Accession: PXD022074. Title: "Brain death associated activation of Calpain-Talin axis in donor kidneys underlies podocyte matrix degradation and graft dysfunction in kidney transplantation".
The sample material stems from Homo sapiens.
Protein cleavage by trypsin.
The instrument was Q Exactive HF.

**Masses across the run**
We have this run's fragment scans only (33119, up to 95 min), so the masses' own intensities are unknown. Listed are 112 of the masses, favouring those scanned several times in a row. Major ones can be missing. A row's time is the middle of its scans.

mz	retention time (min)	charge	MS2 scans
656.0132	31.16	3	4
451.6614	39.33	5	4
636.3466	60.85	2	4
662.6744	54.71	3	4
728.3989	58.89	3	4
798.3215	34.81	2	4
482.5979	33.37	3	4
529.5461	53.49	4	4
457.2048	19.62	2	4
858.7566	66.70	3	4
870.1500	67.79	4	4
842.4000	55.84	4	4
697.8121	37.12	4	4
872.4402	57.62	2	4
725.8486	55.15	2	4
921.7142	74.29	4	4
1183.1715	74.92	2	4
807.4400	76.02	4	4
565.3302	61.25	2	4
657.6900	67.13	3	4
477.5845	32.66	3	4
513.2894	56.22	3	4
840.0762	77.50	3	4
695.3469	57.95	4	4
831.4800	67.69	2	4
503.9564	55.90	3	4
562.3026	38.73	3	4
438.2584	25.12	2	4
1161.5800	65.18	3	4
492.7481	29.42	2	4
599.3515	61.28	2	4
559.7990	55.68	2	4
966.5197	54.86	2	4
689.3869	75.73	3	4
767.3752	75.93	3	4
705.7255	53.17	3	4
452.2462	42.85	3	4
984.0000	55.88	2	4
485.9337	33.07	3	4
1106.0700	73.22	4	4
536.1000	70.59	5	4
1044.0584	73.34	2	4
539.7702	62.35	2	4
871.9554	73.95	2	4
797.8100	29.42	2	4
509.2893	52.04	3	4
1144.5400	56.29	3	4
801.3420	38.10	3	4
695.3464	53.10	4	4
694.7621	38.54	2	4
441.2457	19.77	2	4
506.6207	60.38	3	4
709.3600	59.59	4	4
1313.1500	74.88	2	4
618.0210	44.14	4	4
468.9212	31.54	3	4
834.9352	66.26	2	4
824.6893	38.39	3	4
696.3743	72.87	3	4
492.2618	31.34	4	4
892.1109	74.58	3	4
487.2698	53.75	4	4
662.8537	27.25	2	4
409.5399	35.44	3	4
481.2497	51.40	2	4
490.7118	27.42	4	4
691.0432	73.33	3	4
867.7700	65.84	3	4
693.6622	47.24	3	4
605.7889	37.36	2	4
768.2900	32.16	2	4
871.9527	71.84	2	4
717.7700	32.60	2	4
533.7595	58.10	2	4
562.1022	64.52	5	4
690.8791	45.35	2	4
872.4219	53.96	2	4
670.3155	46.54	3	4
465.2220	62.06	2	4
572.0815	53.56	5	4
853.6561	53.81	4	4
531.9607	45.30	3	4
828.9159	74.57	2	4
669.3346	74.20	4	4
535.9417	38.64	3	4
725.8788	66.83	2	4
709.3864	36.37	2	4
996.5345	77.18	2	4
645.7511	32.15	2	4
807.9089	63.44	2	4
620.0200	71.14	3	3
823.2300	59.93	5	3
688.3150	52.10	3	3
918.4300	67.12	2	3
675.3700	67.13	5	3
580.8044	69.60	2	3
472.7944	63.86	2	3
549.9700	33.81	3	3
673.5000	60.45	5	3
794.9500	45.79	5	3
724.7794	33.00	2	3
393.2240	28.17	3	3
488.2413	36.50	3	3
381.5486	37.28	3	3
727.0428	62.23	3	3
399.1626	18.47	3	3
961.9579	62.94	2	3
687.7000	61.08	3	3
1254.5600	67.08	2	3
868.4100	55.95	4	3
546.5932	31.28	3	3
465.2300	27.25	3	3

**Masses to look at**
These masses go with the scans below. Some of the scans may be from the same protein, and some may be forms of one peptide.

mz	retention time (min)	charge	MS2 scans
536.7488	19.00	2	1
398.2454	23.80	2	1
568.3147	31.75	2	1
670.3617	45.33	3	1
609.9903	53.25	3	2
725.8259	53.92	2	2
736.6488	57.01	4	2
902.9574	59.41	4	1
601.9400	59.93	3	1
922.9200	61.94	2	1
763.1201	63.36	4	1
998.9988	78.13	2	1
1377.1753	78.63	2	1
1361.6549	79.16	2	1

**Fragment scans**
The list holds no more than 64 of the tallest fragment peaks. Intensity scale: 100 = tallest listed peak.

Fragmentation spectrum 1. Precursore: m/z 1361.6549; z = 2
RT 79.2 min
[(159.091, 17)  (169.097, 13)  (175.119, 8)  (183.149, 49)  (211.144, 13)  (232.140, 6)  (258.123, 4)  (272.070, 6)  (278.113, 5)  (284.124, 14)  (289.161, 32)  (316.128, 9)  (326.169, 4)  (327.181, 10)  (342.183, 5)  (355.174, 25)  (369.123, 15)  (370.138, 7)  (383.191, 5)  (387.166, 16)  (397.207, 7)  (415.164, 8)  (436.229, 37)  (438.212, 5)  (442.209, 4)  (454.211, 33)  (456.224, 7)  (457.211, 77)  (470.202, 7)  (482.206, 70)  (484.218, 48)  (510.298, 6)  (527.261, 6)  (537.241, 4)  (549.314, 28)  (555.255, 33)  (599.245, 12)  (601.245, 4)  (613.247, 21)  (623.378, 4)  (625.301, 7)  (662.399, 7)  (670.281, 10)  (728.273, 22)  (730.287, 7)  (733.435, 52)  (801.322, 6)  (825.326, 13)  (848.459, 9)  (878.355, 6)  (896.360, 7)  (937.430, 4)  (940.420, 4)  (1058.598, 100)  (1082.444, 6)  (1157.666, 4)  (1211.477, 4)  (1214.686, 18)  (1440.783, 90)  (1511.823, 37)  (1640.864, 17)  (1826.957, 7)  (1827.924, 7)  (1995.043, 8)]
Top hit: (pyro)-QC(cam)PIMDPAWEAPEGVPIDAIIFGGR
How sure: 99%
Could also be: none
Ions assigned:
y1	175.119
y2	232.140
y3	289.161
y4	436.229
y5	549.314
y6	662.399
y7	733.435
y8	848.459
y10	1058.598
y11	1157.666
y12	1214.686
y14	1440.783
y15	1511.823
y16	1640.864
y17	1826.957
y19	1995.043
b2	272.070
b3	369.123
b4	482.206
b5	613.247
b6	728.273
b7	825.326
b8	896.360
b9	1082.444
b10	1211.477
b8-H2O	878.355
a4	454.211
int. PA	169.097
int. PI-CO	183.149
int. PI	211.144
int. AW	258.123
int. DPA	284.124
int. WE	316.128
int. PID	326.169
int. PIM	342.183
int. PAW	355.174
int. PEGV	383.191
int. AWE	387.166
int. PIDA	397.207
int. MDPA	415.164
int. PIMD	457.211
int. DPAW	470.202
int. PAWE	484.218
int. PAWEA	555.255
int. PIDAII	623.378
int. PIMDPA	625.301
imm W	159.091

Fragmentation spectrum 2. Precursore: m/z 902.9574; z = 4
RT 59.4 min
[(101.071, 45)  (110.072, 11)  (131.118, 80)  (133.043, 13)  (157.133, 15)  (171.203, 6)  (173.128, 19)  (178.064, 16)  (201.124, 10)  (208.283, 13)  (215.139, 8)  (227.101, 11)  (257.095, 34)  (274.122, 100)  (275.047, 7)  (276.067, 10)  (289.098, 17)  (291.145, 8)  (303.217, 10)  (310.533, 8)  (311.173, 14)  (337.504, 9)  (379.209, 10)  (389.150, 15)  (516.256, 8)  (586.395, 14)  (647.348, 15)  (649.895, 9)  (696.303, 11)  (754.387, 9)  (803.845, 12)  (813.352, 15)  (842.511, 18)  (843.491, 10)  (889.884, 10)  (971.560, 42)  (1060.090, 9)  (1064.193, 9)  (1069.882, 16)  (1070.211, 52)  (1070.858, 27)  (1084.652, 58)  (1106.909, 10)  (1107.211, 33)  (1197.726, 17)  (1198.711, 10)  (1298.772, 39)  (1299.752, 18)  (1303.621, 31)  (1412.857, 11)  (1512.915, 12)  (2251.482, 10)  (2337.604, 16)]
Top hit: LC(cam)QPEGIHIC(cam)DGTEAENTATLTLLEQQGLIRK
How sure: 90%
Could also be: none
Ions assigned:
y2	303.217
y5	586.395
y7	842.511
y8	971.560
y9	1084.652
y10	1197.726
y11	1298.772
y11²⁺	649.895
y13	1512.915
y29³⁺	1069.882
b2	274.122
b9-NH3²⁺	516.256
int. IC(cam)D	389.150
int. PEGIHI	647.348
imm Q	101.071
imm H	110.072
imm C(cam)	133.043
y29³⁺ isotope	1070.211

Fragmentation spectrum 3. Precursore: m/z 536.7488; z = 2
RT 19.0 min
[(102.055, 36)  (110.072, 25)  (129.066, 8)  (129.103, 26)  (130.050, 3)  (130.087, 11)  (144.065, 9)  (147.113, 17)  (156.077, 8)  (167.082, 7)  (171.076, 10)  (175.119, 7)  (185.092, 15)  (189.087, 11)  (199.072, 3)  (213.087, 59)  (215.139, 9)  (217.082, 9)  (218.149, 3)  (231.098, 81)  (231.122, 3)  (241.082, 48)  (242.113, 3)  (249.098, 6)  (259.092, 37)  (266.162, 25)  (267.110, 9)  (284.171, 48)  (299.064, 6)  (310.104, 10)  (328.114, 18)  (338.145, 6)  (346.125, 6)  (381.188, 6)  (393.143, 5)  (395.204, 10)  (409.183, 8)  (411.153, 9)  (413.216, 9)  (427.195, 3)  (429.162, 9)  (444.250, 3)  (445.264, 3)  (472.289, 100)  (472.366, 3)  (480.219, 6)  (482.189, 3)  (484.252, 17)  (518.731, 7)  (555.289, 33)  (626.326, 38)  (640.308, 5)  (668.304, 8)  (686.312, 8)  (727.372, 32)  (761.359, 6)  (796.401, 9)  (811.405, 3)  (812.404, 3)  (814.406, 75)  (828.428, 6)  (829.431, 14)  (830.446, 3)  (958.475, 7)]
Top hit: (ac)-SESTAAAEHK
How sure: 85%
Could also be: another sequence or form [15%]
Ions assigned:
y1	147.113
y2	284.171
y3	413.216
y4	484.252
y5	555.289
y6	626.326
y7	727.372
y8	814.406
b1	130.050
b2	259.092
b3	346.125
y1-H2O	129.103
y1-NH3	130.087
y2-H2O	266.162
y3-H2O	395.204
y8-H2O	796.401
b2-H2O	241.082
b3-H2O	328.114
b4-H2O	429.162
a1	102.055
a2	231.098
int. ST-H2O	171.076
int. ST	189.087
int. ES-H2O	199.072
int. ES	217.082
int. EH-H2O	249.098
int. EH	267.110
int. AEH	338.145
int. AAEH	409.183
imm H	110.072

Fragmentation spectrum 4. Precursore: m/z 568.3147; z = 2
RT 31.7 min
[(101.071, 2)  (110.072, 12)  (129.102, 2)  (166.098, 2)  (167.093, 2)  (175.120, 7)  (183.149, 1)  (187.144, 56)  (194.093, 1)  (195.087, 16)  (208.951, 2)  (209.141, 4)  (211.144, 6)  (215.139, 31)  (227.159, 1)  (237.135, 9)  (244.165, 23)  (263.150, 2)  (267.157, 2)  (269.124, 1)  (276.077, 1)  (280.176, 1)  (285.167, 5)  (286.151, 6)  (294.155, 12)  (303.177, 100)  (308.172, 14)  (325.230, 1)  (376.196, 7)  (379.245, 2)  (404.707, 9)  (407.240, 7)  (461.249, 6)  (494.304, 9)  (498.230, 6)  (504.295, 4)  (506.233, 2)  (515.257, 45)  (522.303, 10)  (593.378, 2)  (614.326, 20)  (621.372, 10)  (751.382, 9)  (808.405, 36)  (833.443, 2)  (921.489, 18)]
Top hit: TLIGHVPDQR
How sure: 99%
Could also be: none
Ions assigned:
y1	175.120
y2	303.177
y4	515.257
y5	614.326
y6	751.382
y6²⁺	376.196
y7	808.405
y7²⁺	404.707
y8	921.489
y8²⁺	461.249
b2	215.139
b5	522.303
b6	621.372
b8	833.443
y2-H2O	285.167
y2-NH3	286.151
y4-NH3	498.230
b5-H2O	504.295
a2	187.144
a6	593.378
int. GH-CO	167.093
int. GH	195.087
int. HV-CO	209.141
int. HV	237.135
int. GHV	294.155
int. IGH	308.172
int. IGHV	407.240
imm Q	101.071
imm H	110.072

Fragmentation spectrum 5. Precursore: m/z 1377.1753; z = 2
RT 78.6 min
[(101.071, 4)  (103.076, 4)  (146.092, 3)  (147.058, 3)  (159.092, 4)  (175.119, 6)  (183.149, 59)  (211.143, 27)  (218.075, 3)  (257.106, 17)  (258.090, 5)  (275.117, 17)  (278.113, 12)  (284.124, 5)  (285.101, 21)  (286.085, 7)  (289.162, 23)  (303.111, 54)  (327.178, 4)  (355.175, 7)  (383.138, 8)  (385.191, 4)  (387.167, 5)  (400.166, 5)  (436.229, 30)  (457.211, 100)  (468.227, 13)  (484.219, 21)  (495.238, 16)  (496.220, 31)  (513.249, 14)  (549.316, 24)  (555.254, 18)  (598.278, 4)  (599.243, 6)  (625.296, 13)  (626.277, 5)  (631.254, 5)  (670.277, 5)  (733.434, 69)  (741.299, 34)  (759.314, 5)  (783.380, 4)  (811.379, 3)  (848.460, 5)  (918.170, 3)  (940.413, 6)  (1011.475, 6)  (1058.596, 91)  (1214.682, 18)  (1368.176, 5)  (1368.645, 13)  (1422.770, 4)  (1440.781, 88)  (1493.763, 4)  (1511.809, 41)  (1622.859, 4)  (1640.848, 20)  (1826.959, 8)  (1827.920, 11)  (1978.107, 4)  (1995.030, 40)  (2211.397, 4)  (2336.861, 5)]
Relative to scan 1, the neutral mass is about 31.04 Da heavier. Recurring here: scan 1's y8, y10, y12, y14, y15, y16, y17 and y19. Moved by the same mass: scan 1's b2 to 303.111, b3 to 400.166, b4 to 513.249, b6 to 759.314.
Top hit: QC(pam)PIMDPAWEAPEGVPIDAIIFGGR
How sure: 75%
Could also be: another sequence or form [25%]
Ions assigned:
y1	175.119
y3	289.162
y4	436.229
y5	549.316
y7	733.434
y8	848.460
y10	1058.596
y12	1214.682
y14	1440.781
y15	1511.809
y16	1640.848
y17	1826.959
y19	1995.030
b2	303.111
b3	400.166
b4	513.249
b6	759.314
y14-H2O	1422.770
y16-H2O	1622.859
b2-H2O	285.101
b2-NH3	286.085
b3-NH3	383.138
b4-H2O	495.238
b4-NH3	496.220
b5-H2O	626.277
b6-H2O	741.299
a1	101.071
a2	275.117
p-H2O²⁺	1368.176
p-NH3²⁺	1368.645
int. PI-CO	183.149
int. PI	211.143
int. DPA	284.124
int. PAW	355.175
int. C(pam)PI	385.191
int. AWE	387.167
int. PIMD	457.211
int. PAWE	484.219
int. PAWEA	555.254
int. PIMDPA	625.296
imm W	159.092

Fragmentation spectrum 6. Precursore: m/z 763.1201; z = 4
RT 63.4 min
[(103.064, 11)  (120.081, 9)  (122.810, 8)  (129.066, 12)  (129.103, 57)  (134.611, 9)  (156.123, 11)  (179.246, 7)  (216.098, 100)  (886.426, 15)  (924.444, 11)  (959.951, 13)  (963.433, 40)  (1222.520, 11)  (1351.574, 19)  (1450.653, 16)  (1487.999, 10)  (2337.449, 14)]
Top hit: TNLAM(ox)M(ox)RPALPGWKVEC(cam)VGDDIAWMR
How sure: 60%
Could also be: another sequence or form [40%]
Ions assigned:
y8	963.433
y10	1222.520
y11	1351.574
y12	1450.653
y16²⁺	959.951
b2	216.098

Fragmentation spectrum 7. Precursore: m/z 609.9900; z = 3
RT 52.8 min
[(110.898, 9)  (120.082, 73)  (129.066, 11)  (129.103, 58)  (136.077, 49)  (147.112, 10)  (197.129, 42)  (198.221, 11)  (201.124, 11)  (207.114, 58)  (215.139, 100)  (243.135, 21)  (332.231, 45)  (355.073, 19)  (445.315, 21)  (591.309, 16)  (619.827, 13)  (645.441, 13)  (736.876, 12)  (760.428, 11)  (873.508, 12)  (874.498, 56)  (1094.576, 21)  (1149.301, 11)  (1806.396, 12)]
Top hit: EIISFGSGYGGN(deam)SLLGKK
How sure: 95%
Could also be: none
Ions assigned:
y1	147.112
y3	332.231
y4	445.315
y6	645.441
y9	874.498
y11	1094.576
y12²⁺	591.309
y13²⁺	619.827
y15²⁺	736.876
b2	243.135
y1-H2O	129.103
a2	215.139
int. IS	201.124
imm F	120.082
imm Y	136.077

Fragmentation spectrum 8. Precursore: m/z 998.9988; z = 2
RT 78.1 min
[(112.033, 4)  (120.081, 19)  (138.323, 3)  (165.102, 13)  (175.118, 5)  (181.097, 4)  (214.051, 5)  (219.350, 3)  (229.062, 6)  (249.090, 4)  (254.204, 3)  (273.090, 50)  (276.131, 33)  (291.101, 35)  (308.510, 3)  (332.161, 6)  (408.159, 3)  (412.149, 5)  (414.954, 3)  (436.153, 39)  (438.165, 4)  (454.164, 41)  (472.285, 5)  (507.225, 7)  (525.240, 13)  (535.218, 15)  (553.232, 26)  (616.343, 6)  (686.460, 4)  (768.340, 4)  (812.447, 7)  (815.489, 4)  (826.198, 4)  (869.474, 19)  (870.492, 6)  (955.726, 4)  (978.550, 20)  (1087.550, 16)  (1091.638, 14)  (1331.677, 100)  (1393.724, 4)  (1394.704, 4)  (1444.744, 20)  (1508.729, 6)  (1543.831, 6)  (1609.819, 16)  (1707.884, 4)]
Top hit: (ac)-TM(ox)YVLPFSMGPVGSPLSR
How sure: 90%
Could also be: none
Ions assigned:
y1	175.118
y4	472.285
y6	616.343
y8	812.447
y9	869.474
y11	1087.550
y13	1331.677
y14	1444.744
y15	1543.831
b2	291.101
b3	454.164
b4	553.232
b2-H2O	273.090
b3-H2O	436.153
b4-H2O	535.218
a4	525.240
int. PFS	332.161
imm F	120.081

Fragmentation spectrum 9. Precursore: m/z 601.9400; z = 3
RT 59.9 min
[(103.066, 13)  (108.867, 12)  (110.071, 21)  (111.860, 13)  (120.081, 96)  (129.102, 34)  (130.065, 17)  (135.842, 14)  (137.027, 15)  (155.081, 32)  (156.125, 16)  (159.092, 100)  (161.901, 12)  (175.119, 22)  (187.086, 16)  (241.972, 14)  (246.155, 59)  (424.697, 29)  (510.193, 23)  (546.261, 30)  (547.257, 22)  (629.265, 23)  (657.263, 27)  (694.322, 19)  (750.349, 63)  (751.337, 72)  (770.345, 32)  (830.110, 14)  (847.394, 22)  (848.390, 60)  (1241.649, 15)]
Top hit: DEAGHFLWPGFGEN(deam)AR
How sure: 98%
Could also be: none
Ions assigned:
y1	175.119
y2	246.155
y6	694.322
y7	751.337
y8	848.390
y8²⁺	424.697
b5	510.193
b6	657.263
b7	770.345
a6	629.265
int. PG	155.081
imm H	110.071
imm F	120.081
imm W	159.092

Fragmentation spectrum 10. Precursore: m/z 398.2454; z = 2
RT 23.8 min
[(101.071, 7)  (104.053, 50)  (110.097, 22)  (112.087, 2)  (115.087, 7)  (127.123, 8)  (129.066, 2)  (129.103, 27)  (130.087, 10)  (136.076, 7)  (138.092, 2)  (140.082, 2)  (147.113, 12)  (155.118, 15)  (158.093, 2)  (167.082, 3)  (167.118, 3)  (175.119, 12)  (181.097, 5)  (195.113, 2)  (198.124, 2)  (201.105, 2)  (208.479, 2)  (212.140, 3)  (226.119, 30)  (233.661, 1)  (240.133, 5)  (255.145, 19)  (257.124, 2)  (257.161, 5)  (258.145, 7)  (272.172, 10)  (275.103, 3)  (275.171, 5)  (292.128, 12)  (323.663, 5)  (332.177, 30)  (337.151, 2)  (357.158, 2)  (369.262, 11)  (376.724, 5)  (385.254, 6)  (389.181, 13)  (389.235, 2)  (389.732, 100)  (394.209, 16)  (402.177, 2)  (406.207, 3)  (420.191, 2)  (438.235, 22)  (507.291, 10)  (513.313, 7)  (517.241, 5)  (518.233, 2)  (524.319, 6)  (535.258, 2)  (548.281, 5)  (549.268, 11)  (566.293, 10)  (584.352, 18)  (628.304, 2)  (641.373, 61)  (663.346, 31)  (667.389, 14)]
Top hit: (+26)-KGAQLPR
How sure: 90%
Could also be: none
Ions assigned:
y1	175.119
y2	272.172
y3	385.254
y4	513.313
y4²⁺	257.161
y5	584.352
y6	641.373
b1	155.118
b2	212.140
b5	524.319
y1-NH3	158.093
y2-NH3	255.145
b2-NH3	195.113
b4-NH3	394.209
b5-NH3	507.291
a1	127.123
p-NH3²⁺	389.732
int. GA	129.066
int. GAQ	257.124
imm Q	101.071
imm R-NH3	112.087

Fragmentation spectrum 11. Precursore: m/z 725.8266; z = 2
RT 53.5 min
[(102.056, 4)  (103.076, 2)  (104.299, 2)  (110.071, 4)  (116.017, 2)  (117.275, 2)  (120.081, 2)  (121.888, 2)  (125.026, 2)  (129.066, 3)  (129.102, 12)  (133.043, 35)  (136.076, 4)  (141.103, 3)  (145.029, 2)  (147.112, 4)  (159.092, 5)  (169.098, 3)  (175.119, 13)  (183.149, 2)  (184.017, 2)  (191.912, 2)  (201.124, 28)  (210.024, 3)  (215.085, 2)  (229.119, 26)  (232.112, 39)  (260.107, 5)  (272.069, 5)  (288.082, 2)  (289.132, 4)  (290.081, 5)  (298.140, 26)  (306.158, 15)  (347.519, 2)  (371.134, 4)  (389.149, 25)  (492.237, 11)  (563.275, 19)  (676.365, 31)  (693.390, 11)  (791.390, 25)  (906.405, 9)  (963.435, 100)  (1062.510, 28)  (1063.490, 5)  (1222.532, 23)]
Top hit: VEC(cam)VGDDIAWMR
How sure: 99%
Could also be: none
Ions assigned:
y1	175.119
y2	306.158
y3	492.237
y4	563.275
y5	676.365
y6	791.390
y7	906.405
y8	963.435
y9	1062.510
y10	1222.532
b2	229.119
b3	389.149
y2-NH3	289.132
b3-H2O	371.134
a2	201.124
int. C(cam)V-CO	232.112
int. C(cam)V	260.107
int. EC(cam)-H2O	272.069
int. GDD	288.082
int. EC(cam)	290.081
imm E	102.056
imm C(cam)	133.043
imm W	159.092

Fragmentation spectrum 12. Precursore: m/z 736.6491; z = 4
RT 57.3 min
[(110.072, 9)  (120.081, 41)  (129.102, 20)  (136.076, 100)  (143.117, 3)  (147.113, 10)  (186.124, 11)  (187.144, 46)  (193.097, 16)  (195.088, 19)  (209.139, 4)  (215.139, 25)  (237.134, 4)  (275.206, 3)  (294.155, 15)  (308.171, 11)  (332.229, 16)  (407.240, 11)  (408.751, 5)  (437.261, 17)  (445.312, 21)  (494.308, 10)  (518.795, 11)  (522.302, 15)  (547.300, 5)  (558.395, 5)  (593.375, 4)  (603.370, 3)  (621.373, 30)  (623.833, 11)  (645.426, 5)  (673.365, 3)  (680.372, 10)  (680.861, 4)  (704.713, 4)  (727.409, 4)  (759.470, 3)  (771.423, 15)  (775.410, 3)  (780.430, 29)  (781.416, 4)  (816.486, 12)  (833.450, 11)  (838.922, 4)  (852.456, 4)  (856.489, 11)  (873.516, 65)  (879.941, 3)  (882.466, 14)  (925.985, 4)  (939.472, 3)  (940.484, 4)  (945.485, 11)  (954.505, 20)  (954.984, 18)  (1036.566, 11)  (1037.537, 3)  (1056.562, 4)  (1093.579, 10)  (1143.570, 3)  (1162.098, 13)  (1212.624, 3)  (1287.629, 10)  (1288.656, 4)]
Relative to scan 4, the neutral mass is about 1807.95 Da heavier. The peaks in common include that scan's b2, b5, b6 and b8.
Top hit: TLIGHVPDQREIISFGSGYGGNSLLGKK
How sure: 99%
Could also be: none
Ions assigned:
y1	147.113
y2	275.206
y3	332.229
y4	445.312
y5	558.395
y6	645.426
y7	759.470
y8	816.486
y8²⁺	408.751
y9	873.516
y9²⁺	437.261
y10	1036.566
y10²⁺	518.795
y11	1093.579
y11²⁺	547.300
y22²⁺	1162.098
b2	215.139
b5	522.302
b6	621.373
b8	833.450
b11²⁺	623.833
b12²⁺	680.372
b14²⁺	780.430
b16²⁺	882.466
b17²⁺	925.985
b18²⁺	954.505
y1-H2O	129.102
y9-NH3	856.489
b6-H2O	603.370
b14-H2O²⁺	771.423
b18-H2O²⁺	945.485
a2	187.144
a5	494.308
a6	593.375
int. GK	186.124
int. GH	195.088
int. HV-CO	209.139
int. HV	237.134
int. GHV	294.155
int. IGH	308.171
int. IGHV	407.240
imm H	110.072
imm F	120.081
imm Y	136.076

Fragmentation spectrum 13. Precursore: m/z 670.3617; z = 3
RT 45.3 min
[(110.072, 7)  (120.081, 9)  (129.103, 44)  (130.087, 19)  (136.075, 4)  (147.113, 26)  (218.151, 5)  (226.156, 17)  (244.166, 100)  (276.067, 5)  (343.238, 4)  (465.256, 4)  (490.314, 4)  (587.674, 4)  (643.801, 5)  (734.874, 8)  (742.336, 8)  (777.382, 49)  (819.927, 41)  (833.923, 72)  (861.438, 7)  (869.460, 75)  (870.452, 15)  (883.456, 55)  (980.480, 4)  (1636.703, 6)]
Top hit: unidentified

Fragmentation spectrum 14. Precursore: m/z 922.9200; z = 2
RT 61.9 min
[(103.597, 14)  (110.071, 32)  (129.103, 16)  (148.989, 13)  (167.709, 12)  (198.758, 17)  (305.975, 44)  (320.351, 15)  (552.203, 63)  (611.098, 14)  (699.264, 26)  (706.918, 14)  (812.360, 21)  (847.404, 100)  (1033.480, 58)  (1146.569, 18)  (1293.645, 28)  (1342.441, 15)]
Top hit: (ac)-DEAGHFLWPGFGENAR
How sure: 35%
Could also be: another sequence or form [65%]
Ions assigned:
y8	847.404
y9	1033.480
y10	1146.569
y11	1293.645
b5	552.203
b6	699.264
b7	812.360
imm H	110.071

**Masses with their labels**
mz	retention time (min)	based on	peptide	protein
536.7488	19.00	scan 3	(ac)-SESTAAAEHK	PCK2
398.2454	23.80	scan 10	(+26)-KGAQLPR	PCK2
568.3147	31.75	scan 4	TLIGHVPDQR	PCK2
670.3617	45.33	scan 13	unlabelled	-
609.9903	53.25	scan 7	EIISFGSGYGGN(deam)SLLGKK	PCK2 (or a close relative)
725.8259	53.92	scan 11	VEC(cam)VGDDIAWMR	PCK2
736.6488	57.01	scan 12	TLIGHVPDQREIISFGSGYGGNSLLGKK	PCK2
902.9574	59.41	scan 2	LC(cam)QPEGIHIC(cam)DGTEAENTATLTLLEQQGLIRK	PCK2
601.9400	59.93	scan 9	DEAGHFLWPGFGEN(deam)AR	PCK2
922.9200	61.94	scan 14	(ac)-DEAGHFLWPGFGENAR (only a guess)	PCK2, if the peptide is right
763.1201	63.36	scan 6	TNLAM(ox)M(ox)RPALPGWKVEC(cam)VGDDIAWMR (uncertain)	PCK2, if the peptide is right
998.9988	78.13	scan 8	(ac)-TM(ox)YVLPFSMGPVGSPLSR	PCK2
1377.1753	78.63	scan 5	QC(pam)PIMDPAWEAPEGVPIDAIIFGGR (uncertain)	PCK2, if the peptide is right
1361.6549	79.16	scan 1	(pyro)-QC(cam)PIMDPAWEAPEGVPIDAIIFGGR	PCK2

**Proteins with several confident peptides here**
- Scans 1, 2, 3, 4, 7, 8, 9, 10, 11 and 12: 10 peptides of Phosphoenolpyruvate carboxykinase [GTP], mitochondrial (PCK2, Q16822). These scans cover residues 54-85, 156-173, 235-262, 323-334, 430-454, 480-489, 522-528 and 538-553 of its 640 residues. 1 of the peptides could also come from a close relative. Scans 5, 6 and 14 may belong here too.